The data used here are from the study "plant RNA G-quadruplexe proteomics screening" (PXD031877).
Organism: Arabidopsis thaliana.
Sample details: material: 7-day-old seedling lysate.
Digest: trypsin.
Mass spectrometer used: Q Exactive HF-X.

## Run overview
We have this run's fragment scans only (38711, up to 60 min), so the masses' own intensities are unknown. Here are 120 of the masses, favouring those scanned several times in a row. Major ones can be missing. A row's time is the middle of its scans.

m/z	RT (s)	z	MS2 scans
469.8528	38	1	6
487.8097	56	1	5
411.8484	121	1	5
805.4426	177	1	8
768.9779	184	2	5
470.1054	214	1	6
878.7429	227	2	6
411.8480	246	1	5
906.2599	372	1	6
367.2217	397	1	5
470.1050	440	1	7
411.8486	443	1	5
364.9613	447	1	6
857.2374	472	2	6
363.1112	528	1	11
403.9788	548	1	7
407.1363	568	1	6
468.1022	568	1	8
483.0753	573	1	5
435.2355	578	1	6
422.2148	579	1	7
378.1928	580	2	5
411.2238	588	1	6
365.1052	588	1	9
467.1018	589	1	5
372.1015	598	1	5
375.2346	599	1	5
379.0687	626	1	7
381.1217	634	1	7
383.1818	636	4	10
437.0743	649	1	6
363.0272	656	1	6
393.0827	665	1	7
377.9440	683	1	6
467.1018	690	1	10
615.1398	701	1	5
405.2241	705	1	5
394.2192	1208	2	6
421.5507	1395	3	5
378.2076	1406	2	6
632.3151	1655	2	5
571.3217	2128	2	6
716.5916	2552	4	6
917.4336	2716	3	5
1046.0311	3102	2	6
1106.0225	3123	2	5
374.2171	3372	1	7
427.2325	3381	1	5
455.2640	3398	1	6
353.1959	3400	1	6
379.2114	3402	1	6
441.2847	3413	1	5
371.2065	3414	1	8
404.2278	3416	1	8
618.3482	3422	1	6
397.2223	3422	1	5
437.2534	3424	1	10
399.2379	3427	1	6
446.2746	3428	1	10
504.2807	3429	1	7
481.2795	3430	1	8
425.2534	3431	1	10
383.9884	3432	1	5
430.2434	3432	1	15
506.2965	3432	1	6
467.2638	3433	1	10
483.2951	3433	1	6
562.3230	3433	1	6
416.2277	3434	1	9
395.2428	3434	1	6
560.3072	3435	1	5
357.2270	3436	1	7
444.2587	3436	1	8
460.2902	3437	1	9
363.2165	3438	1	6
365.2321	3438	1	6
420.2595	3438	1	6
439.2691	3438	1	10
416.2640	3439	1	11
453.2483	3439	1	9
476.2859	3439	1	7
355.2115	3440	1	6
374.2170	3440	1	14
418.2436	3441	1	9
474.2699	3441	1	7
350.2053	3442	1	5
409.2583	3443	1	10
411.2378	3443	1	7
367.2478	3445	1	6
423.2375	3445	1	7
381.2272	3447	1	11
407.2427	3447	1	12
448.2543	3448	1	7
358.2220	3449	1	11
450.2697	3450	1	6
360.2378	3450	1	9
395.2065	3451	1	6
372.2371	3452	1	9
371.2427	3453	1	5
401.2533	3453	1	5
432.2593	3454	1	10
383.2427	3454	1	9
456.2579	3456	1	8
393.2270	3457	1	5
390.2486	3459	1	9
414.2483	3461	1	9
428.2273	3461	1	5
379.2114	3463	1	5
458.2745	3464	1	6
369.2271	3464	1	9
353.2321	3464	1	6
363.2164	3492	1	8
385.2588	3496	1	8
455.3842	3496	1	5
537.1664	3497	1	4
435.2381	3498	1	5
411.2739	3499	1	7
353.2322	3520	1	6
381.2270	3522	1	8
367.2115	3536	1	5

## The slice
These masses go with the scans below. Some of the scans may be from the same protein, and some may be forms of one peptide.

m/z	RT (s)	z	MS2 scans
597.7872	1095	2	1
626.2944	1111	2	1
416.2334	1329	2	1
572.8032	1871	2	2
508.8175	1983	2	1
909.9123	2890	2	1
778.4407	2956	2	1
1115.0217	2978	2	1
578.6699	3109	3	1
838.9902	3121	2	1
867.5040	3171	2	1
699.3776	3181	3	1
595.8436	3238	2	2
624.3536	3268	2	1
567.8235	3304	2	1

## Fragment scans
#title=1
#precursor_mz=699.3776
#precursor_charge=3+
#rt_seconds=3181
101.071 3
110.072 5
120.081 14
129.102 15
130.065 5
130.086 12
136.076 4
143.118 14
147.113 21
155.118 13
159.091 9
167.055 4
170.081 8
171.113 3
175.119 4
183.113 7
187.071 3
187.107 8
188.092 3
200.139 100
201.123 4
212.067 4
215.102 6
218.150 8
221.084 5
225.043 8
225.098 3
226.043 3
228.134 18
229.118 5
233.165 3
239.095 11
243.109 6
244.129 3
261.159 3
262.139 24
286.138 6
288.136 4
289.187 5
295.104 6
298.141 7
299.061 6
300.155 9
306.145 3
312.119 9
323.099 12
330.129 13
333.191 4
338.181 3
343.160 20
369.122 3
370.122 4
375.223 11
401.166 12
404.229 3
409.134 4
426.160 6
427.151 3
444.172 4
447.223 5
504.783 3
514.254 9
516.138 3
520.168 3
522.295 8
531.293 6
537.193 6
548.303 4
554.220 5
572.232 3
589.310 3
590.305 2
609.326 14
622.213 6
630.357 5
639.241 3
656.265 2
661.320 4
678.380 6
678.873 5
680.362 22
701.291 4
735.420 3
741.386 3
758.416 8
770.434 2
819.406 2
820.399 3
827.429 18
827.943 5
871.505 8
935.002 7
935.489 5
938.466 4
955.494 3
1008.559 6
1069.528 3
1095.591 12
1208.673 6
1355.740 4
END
Best match: [+57.0215]-GLDVDALFISHIQVNQAAK, 70%; else another sequence or form, 30%
From: Large ribosomal subunit protein uL22z (RPL17A, Q93VI3) (or a close relative), if the peptide is right
Ions assigned:
ion	m/z
immonium Q	101.071
immonium H	110.072
immonium F	120.081
y1-H2O	129.102
y1-NH3	130.086
y1	147.113
a2	200.139
y2-NH3	201.123
y2	218.150
b2	228.134
int. VDA	286.138
y3	289.187
int. DAL	300.155
int. DVD	330.129
int. ISH	338.181
b3	343.160
int. DVDA	401.166
int. DALF	447.223
y9++	504.783
y5	531.293
y10++	548.303
y6	630.357
y12++	678.380
b7	741.386
y7	758.416
y14++	770.434
y15++	827.943
y8	871.505
y17++	935.002
y9	1008.559
y10	1095.591
y11	1208.673
y12	1355.740

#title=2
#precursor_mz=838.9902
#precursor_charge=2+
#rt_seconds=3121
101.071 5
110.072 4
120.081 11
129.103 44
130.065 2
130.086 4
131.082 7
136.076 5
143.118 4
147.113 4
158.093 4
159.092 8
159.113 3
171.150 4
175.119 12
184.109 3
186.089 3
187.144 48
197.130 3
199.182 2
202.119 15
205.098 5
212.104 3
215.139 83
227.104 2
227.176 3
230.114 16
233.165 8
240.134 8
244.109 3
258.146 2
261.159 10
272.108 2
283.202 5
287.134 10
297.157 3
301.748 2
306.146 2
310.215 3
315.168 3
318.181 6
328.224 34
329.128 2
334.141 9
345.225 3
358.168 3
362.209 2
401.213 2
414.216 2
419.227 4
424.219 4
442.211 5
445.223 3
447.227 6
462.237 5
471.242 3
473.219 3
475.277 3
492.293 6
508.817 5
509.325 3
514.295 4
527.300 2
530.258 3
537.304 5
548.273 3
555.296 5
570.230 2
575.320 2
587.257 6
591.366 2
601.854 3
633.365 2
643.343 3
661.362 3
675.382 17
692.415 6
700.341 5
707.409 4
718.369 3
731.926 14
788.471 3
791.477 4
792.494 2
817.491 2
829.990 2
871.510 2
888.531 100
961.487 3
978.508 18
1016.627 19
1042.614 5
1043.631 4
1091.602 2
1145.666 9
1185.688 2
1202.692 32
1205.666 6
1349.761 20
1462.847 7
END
Best match: TLLFGEKPVTVFGIR, 99%
From: Glyceraldehyde-3-phosphate dehydrogenase GAPC2, cytosolic (GAPC2, Q9FX54) (or a close relative)
Ions assigned:
ion	m/z
immonium F	120.081
y1-NH3	158.093
y1	175.119
a2	187.144
b2-H2O	197.130
int. LL-CO	199.182
int. FG	205.098
b2	215.139
int. LL	227.176
int. LF-CO	233.165
int. EK-H2O	240.134
int. EK	258.146
int. LF	261.159
int. GEK-H2O	297.157
b3-H2O	310.215
int. GEK	315.168
int. LFG	318.181
b3	328.224
int. FGE	334.141
y3	345.225
int. LFGE	447.227
int. FGEK	462.237
y4	492.293
y9++	508.817
y5	591.366
y11++	601.854
a6	633.365
b6-H2O	643.343
b6	661.362
y12++	675.382
y6	692.415
y13++	731.926
y14++	788.471
y7	791.477
prec-H2O++	829.990
y8-NH3	871.510
y8	888.531
y9	1016.627
y10	1145.666
b11	1185.688
y11	1202.692
y12	1349.761
y13	1462.847

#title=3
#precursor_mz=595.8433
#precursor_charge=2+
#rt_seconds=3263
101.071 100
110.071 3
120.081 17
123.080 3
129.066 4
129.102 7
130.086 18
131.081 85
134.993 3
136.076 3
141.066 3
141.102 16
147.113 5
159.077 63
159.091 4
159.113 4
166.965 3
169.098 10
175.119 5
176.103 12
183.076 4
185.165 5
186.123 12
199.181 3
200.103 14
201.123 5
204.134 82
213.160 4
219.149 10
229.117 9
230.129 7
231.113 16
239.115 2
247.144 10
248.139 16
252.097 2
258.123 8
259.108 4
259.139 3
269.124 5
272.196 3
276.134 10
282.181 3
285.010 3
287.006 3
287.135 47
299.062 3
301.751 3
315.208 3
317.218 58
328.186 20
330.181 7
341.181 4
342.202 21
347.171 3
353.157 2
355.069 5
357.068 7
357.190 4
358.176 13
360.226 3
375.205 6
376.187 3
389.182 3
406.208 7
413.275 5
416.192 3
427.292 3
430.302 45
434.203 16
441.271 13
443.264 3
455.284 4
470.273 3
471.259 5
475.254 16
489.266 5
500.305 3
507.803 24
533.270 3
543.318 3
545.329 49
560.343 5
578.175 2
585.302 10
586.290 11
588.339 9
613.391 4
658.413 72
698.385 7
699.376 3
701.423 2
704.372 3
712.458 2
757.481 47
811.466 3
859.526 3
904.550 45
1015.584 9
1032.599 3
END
Best match: unknown

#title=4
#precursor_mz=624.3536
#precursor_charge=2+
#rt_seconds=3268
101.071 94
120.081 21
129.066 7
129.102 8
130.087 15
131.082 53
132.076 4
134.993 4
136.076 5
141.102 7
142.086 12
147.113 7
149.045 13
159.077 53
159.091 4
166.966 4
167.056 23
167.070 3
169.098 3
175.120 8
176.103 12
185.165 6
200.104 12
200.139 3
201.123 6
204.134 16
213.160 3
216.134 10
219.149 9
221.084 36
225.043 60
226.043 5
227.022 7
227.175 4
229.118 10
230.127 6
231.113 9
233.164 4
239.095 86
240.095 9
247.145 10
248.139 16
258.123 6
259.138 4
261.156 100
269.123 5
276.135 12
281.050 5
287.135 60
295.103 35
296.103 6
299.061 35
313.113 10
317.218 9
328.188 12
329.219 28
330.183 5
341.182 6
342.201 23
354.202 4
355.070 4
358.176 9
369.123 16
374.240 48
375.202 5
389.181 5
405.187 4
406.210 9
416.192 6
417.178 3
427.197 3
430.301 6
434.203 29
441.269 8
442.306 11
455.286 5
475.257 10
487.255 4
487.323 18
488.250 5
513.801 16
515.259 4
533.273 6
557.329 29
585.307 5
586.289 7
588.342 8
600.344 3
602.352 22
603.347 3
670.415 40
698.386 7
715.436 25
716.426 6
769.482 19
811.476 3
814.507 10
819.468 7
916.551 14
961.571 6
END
Best match: SAQFVLDLLKN, 99%
From: Large ribosomal subunit protein uL22z (RPL17A, Q93VI3) (or a close relative)
Ions assigned:
ion	m/z
immonium Q	101.071
immonium F	120.081
a2	131.082
b2	159.077
a3	259.138
y2	261.156
b3-H2O	269.123
b3	287.135
int. VLD	328.188
int. LDL	342.201
y3	374.240
int. QFV	375.202
a4	406.210
b4-H2O	416.192
b4-NH3	417.178
b4	434.203
int. VLDL	441.269
int. LDLL	455.286
int. FVLD	475.257
y4	487.323
b5-H2O	515.259
b5	533.273
y5	602.352
y6	715.436
y7	814.507
y8	961.571

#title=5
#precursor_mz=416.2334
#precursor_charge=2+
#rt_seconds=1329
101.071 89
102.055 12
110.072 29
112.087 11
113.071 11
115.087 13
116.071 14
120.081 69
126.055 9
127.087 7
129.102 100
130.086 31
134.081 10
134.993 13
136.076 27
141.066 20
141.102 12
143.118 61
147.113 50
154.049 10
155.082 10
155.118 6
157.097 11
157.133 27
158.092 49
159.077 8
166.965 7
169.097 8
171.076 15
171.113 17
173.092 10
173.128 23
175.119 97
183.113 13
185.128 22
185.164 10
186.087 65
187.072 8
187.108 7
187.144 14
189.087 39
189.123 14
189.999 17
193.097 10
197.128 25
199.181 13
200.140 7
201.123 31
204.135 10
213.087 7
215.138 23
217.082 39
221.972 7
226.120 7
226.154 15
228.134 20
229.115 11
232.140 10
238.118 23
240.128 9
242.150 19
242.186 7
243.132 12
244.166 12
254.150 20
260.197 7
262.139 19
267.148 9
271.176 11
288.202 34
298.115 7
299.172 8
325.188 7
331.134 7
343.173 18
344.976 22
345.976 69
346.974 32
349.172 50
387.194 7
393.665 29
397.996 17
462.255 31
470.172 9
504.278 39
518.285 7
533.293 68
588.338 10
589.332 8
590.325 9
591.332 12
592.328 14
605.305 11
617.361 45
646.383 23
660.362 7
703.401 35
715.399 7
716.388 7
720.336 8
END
Best match: [+57.0215]-AGIALSDK, 90%
From: Glyceraldehyde-3-phosphate dehydrogenase GAPC2, cytosolic (GAPC2, Q9FX54) (or a close relative)
Ions assigned:
ion	m/z
a1	101.071
y1-H2O	129.102
y1-NH3	130.086
y1	147.113
a2	158.092
b2	186.087
int. GIA	242.150
y2	262.139
y5++	267.148
a3	271.176
b3	299.172
y3	349.172
y4	462.255
y5	533.293
y6	646.383
y7	703.401

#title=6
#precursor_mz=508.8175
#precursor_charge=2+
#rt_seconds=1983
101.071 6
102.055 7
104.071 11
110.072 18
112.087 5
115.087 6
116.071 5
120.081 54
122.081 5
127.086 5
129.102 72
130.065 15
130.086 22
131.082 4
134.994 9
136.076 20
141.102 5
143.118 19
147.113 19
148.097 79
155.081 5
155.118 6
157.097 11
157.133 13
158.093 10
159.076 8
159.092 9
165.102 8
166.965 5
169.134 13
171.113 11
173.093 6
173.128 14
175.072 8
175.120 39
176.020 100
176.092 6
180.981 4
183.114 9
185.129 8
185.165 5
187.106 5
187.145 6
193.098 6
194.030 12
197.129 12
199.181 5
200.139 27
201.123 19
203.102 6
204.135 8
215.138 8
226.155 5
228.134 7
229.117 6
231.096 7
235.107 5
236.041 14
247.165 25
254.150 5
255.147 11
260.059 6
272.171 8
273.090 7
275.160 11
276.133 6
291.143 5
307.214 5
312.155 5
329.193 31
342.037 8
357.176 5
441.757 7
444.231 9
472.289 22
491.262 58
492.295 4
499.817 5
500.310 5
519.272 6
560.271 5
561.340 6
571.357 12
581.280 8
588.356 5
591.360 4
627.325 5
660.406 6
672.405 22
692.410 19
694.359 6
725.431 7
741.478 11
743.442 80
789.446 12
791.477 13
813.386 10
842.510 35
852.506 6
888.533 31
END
Compared with scan 2, this peptide measures about 660.35 Da lighter. The peaks in common include scan 2's y1, y4, y5, y6, y7 and y8.
Best match: KPVTVFGIR, 99%
From: Glyceraldehyde-3-phosphate dehydrogenase GAPC2, cytosolic (GAPC2, Q9FX54) (or a close relative)
Ions assigned:
ion	m/z
immonium R-NH3	112.087
immonium F	120.081
y1-NH3	158.093
y1	175.120
b2	226.155
b3-H2O	307.214
y4	492.295
prec-H2O++	499.817
prec-NH3++	500.310
y5	591.360
b6	672.405
y6	692.410
y7	791.477
b8	842.510
y8	888.533

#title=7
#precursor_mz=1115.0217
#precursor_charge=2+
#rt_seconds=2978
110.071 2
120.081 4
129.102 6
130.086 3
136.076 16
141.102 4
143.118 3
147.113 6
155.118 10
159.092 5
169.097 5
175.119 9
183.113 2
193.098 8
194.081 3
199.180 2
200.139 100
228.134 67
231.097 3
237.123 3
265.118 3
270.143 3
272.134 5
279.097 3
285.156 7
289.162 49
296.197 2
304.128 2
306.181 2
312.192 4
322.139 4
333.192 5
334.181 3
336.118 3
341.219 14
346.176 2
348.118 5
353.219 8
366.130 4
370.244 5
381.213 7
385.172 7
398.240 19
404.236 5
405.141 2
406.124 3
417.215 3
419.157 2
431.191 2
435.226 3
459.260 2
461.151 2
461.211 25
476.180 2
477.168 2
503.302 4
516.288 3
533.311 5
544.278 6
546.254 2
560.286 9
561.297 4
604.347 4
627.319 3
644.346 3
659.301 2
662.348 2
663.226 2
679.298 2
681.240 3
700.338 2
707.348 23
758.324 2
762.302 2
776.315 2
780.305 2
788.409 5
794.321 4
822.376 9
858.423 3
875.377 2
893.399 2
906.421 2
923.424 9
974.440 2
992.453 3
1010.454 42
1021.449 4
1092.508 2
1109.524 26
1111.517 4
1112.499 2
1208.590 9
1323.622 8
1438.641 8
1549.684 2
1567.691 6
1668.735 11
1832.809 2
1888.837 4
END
Best match: [+57.0215]-GILGYTEDDVVSTDFVGDNR, 75%; else another sequence or form, 25%
From: Glyceraldehyde-3-phosphate dehydrogenase GAPC2, cytosolic (GAPC2, Q9FX54) (or a close relative), if the peptide is right
Ions assigned:
ion	m/z
immonium F	120.081
immonium Y	136.076
y1	175.119
a2	200.139
b2	228.134
int. TE	231.097
int. YT-CO	237.123
int. YT	265.118
y2-NH3	272.134
y2	289.162
int. GYT-H2O	304.128
int. GYT	322.139
b3	341.219
a4	370.244
b4	398.240
int. LGYT	435.226
int. TEDD	461.151
y4	461.211
b6-H2O	644.346
b6	662.348
y6	707.348
y7	822.376
b8	906.421
y8	923.424
y9	1010.454
b9	1021.449
y10	1109.524
y11	1208.590
y12	1323.622
y13	1438.641
y14-H2O	1549.684
y14	1567.691
y15	1668.735
y17	1888.837

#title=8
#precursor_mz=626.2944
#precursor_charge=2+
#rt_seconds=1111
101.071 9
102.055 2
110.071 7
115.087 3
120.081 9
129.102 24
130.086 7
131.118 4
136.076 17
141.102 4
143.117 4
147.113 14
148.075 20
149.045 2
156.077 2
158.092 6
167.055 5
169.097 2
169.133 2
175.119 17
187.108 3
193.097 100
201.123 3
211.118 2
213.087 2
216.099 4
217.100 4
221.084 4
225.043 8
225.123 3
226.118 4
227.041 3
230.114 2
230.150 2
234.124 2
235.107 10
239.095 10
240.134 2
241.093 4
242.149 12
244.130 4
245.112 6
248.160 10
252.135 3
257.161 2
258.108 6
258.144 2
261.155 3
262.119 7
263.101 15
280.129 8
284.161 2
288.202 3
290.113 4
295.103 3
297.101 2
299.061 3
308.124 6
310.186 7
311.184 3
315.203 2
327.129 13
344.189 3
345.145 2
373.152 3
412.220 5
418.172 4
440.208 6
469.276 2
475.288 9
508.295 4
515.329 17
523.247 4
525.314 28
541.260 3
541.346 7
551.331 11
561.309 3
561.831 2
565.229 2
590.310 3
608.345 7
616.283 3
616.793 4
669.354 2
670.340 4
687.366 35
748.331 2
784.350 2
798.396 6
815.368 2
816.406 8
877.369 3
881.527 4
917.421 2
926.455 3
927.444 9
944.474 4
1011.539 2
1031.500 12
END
Best match: [+57.0215]-YSQEPDNITK, 85%; else another sequence or form, 15%
From: Large ribosomal subunit protein uL22z (RPL17A, Q93VI3)
Ions assigned:
ion	m/z
immonium Q	101.071
immonium E	102.055
y1-H2O	129.102
y1-NH3	130.086
immonium Y	136.076
y1	147.113
a1	193.097
y2-H2O	230.150
y2	248.160
a2	280.129
b2-H2O	290.113
b2	308.124
int. PDN	327.129
y6++	344.189
b3-H2O	418.172
y4	475.288
int. PDNIT	541.260
b4	565.229
y5	590.310
y6-H2O	669.354
y6-NH3	670.340
y6	687.366
y7-H2O	798.396
y7	816.406
y8-H2O	926.455
y8-NH3	927.444
y8	944.474
y9	1031.500

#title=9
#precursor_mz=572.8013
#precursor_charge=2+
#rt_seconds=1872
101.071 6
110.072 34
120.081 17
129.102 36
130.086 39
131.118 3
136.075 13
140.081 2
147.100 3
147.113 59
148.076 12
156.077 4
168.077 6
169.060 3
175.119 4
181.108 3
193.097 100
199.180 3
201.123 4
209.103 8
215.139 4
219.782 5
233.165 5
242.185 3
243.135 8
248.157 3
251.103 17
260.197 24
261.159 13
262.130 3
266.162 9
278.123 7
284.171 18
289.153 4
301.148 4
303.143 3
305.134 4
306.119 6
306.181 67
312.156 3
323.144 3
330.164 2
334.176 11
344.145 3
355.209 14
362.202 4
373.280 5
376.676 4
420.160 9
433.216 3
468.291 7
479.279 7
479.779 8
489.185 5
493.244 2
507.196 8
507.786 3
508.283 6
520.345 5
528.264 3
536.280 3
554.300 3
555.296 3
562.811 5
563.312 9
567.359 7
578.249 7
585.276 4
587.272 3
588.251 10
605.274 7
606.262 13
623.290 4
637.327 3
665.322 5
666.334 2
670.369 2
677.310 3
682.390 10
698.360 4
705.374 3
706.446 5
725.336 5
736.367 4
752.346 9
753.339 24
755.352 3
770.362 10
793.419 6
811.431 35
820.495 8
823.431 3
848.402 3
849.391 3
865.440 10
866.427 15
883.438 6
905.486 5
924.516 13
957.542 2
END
Best match: [+57.0215]-YLEDVIAHK, 85%; else another sequence or form, 15%
From: Large ribosomal subunit protein uL22z (RPL17A, Q93VI3) (or a close relative)
Ions assigned:
ion	m/z
immonium H	110.072
y1-H2O	129.102
y1-NH3	130.086
immonium Y	136.075
y1	147.113
int. AH-CO	181.108
a1	193.097
int. AH	209.103
int. LE-CO	215.139
int. LE	243.135
y2-H2O	266.162
y2	284.171
a2	306.181
b2	334.176
int. EDV	344.145
y3	355.209
y4	468.291
y5	567.359
b4	578.249
b5	677.310
y6	682.390
y7-H2O	793.419
y7	811.431
y8	924.516

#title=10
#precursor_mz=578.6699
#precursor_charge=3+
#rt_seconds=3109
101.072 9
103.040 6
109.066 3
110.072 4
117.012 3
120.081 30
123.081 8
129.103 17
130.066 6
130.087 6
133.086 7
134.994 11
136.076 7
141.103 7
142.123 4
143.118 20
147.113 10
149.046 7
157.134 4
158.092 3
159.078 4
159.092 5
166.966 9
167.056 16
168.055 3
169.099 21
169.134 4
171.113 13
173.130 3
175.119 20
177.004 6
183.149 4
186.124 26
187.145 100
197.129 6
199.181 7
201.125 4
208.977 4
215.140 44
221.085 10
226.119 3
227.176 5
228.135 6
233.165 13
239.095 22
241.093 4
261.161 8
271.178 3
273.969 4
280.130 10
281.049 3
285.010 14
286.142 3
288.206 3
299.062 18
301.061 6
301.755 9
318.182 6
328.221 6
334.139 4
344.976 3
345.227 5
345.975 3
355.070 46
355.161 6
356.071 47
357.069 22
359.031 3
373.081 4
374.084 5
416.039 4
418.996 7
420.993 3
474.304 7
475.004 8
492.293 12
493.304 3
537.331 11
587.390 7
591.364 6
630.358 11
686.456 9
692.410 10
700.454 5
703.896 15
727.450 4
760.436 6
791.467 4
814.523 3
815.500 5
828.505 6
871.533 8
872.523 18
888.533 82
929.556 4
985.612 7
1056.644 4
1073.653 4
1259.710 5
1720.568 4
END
Relative to scan 2, this peptide measures about 57.02 Da heavier. Shared peaks include scan 2's b2, b3, y1, y3, y4, y5, y6 and y8. Moved by the same mass, divided by the ion's charge: scan 2's y9 to 1073.653, y9++ to 537.331, y11 to 1259.710, y11++ to 630.358, y12++ to 703.896.
Best match: TLLFGEK[+57.0215]PVTVFGIR, 90%
From: Glyceraldehyde-3-phosphate dehydrogenase GAPC2, cytosolic (GAPC2, Q9FX54) (or a close relative)
Ions assigned:
ion	m/z
immonium F	120.081
y1-NH3	158.092
y1	175.119
a2	187.145
b2-H2O	197.129
b2	215.140
y2-NH3	271.178
y2	288.206
int. LFG	318.182
b3	328.221
int. FGE	334.139
y3	345.227
y4	492.293
y9++	537.331
y5	591.364
y11++	630.358
y6	692.410
y12++	703.896
y13++	760.436
y8	888.533
y9	1073.653
y11	1259.710

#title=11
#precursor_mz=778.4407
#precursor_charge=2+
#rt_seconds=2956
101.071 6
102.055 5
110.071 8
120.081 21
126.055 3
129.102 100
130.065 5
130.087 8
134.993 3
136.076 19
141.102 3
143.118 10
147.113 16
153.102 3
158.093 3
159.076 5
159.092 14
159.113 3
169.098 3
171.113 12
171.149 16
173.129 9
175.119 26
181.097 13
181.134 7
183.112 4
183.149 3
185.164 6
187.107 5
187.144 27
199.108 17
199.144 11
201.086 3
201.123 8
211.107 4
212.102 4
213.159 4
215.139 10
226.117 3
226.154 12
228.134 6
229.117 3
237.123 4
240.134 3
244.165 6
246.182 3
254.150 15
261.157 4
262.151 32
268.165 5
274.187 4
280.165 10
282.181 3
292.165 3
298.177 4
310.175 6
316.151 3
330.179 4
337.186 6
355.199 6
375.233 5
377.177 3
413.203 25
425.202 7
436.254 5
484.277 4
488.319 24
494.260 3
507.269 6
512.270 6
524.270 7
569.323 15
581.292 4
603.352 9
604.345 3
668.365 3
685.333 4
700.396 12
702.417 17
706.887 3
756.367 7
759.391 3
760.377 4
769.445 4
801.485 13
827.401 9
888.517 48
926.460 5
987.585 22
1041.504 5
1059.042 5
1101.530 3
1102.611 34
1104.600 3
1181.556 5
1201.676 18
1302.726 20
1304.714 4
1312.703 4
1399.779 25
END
Best match: [+57.0215]-VPTVDVSVVDLTVR, 80%; else another sequence or form, 20%
From: Glyceraldehyde-3-phosphate dehydrogenase GAPC2, cytosolic (GAPC2, Q9FX54) (or a close relative), if the peptide is right
Ions assigned:
ion	m/z
a1	129.102
y1-NH3	158.093
int. VS-CO	159.113
int. VS-H2O	169.098
int. PT-CO	171.113
int. VV-CO	171.149
int. TV-CO	173.129
y1	175.119
int. PT-H2O	181.097
int. TV-H2O	183.112
int. VS	187.107
int. LT-CO	187.144
int. PT	199.108
int. VV	199.144
int. TV	201.123
int. LT	215.139
a2	226.154
int. DL	229.117
b2	254.150
y2	274.187
int. PTV-H2O	280.165
int. PTV	298.177
int. TVD	316.151
b3-H2O	337.186
b3	355.199
y3	375.233
int. PTVD	413.203
b4-H2O	436.254
y4	488.319
int. PTVDV	512.270
y5	603.352
b6	668.365
y13++	700.396
y6	702.417
y7	801.485
y8	888.517
y9	987.585
y10	1102.611
y11	1201.676
y12	1302.726
y13	1399.779

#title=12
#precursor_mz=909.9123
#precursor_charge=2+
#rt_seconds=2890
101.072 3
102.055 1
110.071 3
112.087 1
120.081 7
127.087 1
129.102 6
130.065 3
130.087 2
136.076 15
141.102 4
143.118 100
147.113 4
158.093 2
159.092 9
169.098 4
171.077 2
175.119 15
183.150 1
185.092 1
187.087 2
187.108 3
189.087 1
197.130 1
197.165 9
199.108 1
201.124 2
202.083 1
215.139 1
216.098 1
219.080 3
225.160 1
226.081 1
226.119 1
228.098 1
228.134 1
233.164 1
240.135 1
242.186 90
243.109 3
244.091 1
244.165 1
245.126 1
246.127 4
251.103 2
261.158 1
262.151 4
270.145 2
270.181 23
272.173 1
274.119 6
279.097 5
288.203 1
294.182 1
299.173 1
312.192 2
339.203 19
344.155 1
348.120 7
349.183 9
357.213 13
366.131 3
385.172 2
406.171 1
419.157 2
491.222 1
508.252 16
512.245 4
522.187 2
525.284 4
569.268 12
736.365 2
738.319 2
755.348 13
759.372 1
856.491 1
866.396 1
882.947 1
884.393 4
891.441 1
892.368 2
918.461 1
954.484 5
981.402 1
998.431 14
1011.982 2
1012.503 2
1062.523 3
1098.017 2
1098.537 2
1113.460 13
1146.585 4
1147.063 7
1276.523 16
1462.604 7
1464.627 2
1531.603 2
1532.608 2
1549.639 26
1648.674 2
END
Best match: [+57.0215]-LVSWYDNEWGYSSR, 70%; else another sequence or form, 30%
From: Glyceraldehyde-3-phosphate dehydrogenase GAPC2, cytosolic (GAPC2, Q9FX54) (or a close relative), if the peptide is right
Ions assigned:
ion	m/z
immonium E	102.055
immonium R-NH3	112.087
immonium Y	136.076
a1	143.118
y1-NH3	158.093
immonium W	159.092
int. VS-H2O	169.098
y1	175.119
int. VS	187.108
int. NE-CO	216.098
int. NE-H2O	226.081
a2	242.186
int. NE	244.091
y2-NH3	245.126
int. YS	251.103
y2	262.151
b2	270.181
int. SW	274.119
int. YD	279.097
b3-H2O	339.203
y3	349.183
b3	357.213
y4	512.245
int. YDNE	522.187
b4-H2O	525.284
y5	569.268
y6-NH3	738.319
y6	755.348
y7	884.393
y8-NH3	981.402
y8	998.431
y9	1113.460
y10	1276.523
y11	1462.604
y12-NH3	1532.608
y12	1549.639

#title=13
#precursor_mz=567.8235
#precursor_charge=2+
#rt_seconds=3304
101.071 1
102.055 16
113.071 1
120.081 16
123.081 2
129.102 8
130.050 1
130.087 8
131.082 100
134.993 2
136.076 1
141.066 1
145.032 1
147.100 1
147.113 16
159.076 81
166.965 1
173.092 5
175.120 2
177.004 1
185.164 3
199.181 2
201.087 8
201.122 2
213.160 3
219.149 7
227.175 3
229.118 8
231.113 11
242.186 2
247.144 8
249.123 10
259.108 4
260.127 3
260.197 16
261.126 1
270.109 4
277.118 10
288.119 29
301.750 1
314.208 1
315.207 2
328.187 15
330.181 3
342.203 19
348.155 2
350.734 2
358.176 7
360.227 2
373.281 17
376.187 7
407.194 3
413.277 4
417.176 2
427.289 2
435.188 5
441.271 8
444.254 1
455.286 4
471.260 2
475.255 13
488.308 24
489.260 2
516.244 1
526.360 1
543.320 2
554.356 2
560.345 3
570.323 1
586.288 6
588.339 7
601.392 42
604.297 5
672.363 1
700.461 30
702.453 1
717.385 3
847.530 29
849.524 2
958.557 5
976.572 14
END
Best match: SAQ[+0.9840]FVLDLLK, 99%
From: Large ribosomal subunit protein uL22z (RPL17A, Q93VI3) (or a close relative)
Ions assigned:
ion	m/z
immonium F	120.081
y1-H2O	129.102
y1-NH3	130.087
a2	131.082
b2-H2O	141.066
y1	147.113
b2	159.076
int. AQ[+0.9840]-CO	173.092
int. VL-CO	185.164
int. LL-CO	199.181
int. AQ[+0.9840]	201.087
int. LD-CO	201.122
int. VL	213.160
int. FV-CO	219.149
int. LL	227.175
int. LD	229.118
y2-H2O	242.186
int. FV	247.144
int. Q[+0.9840]F-CO	249.123
a3	260.127
y2	260.197
b3-H2O	270.109
int. Q[+0.9840]F	277.118
b3	288.119
int. VLD	328.187
int. LDL	342.203
int. AQ[+0.9840]F	348.155
y6++	350.734
int. FVL	360.227
y3	373.281
int. Q[+0.9840]FV	376.187
a4	407.194
b4-H2O	417.176
b4	435.188
int. VLDL	441.271
int. LDLL	455.286
int. FVLD	475.255
y4	488.308
b5-H2O	516.244
y5	601.392
y6	700.461
y7	847.530
y8-H2O	958.557
y8	976.572

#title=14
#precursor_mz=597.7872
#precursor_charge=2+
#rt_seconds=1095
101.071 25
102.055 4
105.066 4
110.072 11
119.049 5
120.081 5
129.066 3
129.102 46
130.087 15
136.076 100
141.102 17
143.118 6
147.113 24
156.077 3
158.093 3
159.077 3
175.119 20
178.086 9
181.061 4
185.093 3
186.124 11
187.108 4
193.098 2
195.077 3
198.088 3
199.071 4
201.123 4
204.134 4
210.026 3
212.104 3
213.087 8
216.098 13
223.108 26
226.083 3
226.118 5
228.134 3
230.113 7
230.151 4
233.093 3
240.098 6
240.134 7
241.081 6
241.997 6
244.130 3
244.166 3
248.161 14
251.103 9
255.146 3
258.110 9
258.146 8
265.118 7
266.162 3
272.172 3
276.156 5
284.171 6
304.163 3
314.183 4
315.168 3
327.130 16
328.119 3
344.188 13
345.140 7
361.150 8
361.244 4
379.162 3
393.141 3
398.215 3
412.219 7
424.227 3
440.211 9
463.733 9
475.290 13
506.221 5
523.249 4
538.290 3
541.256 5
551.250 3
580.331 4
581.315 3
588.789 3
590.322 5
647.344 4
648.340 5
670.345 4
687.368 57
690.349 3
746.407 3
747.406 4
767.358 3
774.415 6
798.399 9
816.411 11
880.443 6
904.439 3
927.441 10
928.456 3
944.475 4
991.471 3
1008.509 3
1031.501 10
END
Relative to scan 8, the neutral mass is about 57.01 Da lighter. Shared peaks include that scan's y1, y2, y4, y6, y6++, y7, y8 and y9. Shifted by that mass: scan 8's b2 to 251.103.
Best match: YSQEPDNITK, 99%
From: Large ribosomal subunit protein uL22z (RPL17A, Q93VI3)
Ions assigned:
ion	m/z
immonium Q	101.071
immonium E	102.055
y1-H2O	129.102
y1-NH3	130.087
immonium Y	136.076
y1	147.113
int. PD-CO	185.093
int. SQ-H2O	198.088
int. PD	213.087
int. SQ	216.098
a2	223.108
int. NI	228.134
int. QE-CO	230.113
y2-H2O	230.151
b2-H2O	233.093
int. QE-H2O	240.098
y2	248.161
b2	251.103
int. QE	258.110
int. PDN	327.130
y6++	344.188
int. SQE	345.140
b3-H2O	361.150
y3	361.244
b3	379.162
y8-H2O++	463.733
y4	475.290
y6-NH3	670.345
y6	687.368
y7-H2O	798.399
y7	816.411
y8-NH3	927.441
y8	944.475
y9	1031.501

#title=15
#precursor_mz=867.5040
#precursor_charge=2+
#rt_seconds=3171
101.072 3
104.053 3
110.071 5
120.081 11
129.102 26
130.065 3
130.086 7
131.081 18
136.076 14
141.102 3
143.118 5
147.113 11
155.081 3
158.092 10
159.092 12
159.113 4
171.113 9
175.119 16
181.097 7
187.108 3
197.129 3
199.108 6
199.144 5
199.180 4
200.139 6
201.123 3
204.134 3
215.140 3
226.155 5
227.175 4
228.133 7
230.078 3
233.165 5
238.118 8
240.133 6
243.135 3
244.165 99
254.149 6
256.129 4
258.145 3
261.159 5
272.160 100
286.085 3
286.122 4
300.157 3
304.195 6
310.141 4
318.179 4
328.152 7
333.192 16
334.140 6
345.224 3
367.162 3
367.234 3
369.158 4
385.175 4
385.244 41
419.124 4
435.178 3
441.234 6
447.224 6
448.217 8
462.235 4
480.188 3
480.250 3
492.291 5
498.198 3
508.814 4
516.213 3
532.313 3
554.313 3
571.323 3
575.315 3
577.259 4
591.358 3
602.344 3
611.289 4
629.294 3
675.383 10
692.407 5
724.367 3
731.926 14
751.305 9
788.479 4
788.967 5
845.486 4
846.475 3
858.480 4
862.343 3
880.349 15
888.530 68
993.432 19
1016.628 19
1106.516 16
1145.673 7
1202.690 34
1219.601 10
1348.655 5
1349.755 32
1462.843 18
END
Same neutral mass as scan 10, in a different charge state. A modification may sit on another residue here, which would move the fragments between the two sites. Recurring here: that scan's y1, y3, y4, y5, y6 and y8.
Best match: [+57.0215]-TLLFGEKPVTVFGIR, 60%; else another sequence or form, 40%
From: Glyceraldehyde-3-phosphate dehydrogenase GAPC2, cytosolic (GAPC2, Q9FX54) (or a close relative), if the peptide is right
Ions assigned:
ion	m/z
immonium F	120.081
a1	131.081
int. GI-CO	143.118
y1-NH3	158.092
int. GI	171.113
y1	175.119
int. PV	197.129
int. LL-CO	199.180
int. VT	201.123
int. KP	226.155
int. LL	227.175
int. LF-CO	233.165
int. EK-H2O	240.133
a2	244.165
b2-H2O	254.149
int. EK	258.145
int. LF	261.159
b2	272.160
int. LFG	318.179
int. FGE	334.140
y3	345.224
b3-H2O	367.234
b3	385.244
int. LFGE	447.224
int. FGEK	462.235
y4	492.291
y9++	508.814
b4	532.313
b5-H2O	571.323
y5	591.358
y12++	675.383
y6	692.407
y13++	731.926
b7	846.475
y8	888.530
y9	1016.628
y10	1145.673
y11	1202.690
y12	1349.755
y13	1462.843

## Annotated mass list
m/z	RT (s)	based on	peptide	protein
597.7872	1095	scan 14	YSQEPDNITK	RPL17A
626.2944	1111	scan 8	[+57.0215]-YSQEPDNITK	RPL17A
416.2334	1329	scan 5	[+57.0215]-AGIALSDK	GAPC2 (or a close relative)
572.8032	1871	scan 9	[+57.0215]-YLEDVIAHK	RPL17A (or a close relative)
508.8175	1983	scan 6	KPVTVFGIR	GAPC2 (or a close relative)
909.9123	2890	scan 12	[+57.0215]-LVSWYDNEWGYSSR (uncertain)	GAPC2 (or a close relative), if the peptide is right
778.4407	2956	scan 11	[+57.0215]-VPTVDVSVVDLTVR (uncertain)	GAPC2 (or a close relative), if the peptide is right
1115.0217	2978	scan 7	[+57.0215]-GILGYTEDDVVSTDFVGDNR (uncertain)	GAPC2 (or a close relative), if the peptide is right
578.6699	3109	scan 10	TLLFGEK[+57.0215]PVTVFGIR	GAPC2 (or a close relative)
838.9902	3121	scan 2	TLLFGEKPVTVFGIR	GAPC2 (or a close relative)
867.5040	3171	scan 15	[+57.0215]-TLLFGEKPVTVFGIR (uncertain)	GAPC2 (or a close relative), if the peptide is right
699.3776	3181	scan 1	[+57.0215]-GLDVDALFISHIQVNQAAK (uncertain)	RPL17A (or a close relative), if the peptide is right
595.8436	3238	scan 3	unknown	-
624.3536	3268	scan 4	SAQFVLDLLKN	RPL17A (or a close relative)
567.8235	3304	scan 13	SAQ[+0.9840]FVLDLLK	RPL17A (or a close relative)

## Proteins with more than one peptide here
- Scans 2, 5, 6 and 10: 3 peptides of Glyceraldehyde-3-phosphate dehydrogenase GAPC2, cytosolic (GAPC2, Q9FX54). These scans cover residues 70-84 and 303-310 of its 338 residues. Each could also come from a close relative. Scans 7, 11, 12 and 15 may belong here too.
- Scans 4, 8, 9, 13 and 14: 4 peptides of Large ribosomal subunit protein uL22z (RPL17A, Q93VI3). These scans cover residues 4-13, 47-55 and 88-98 of its 176 residues. 3 of the peptides could also come from a close relative. Scan 1 may belong here too.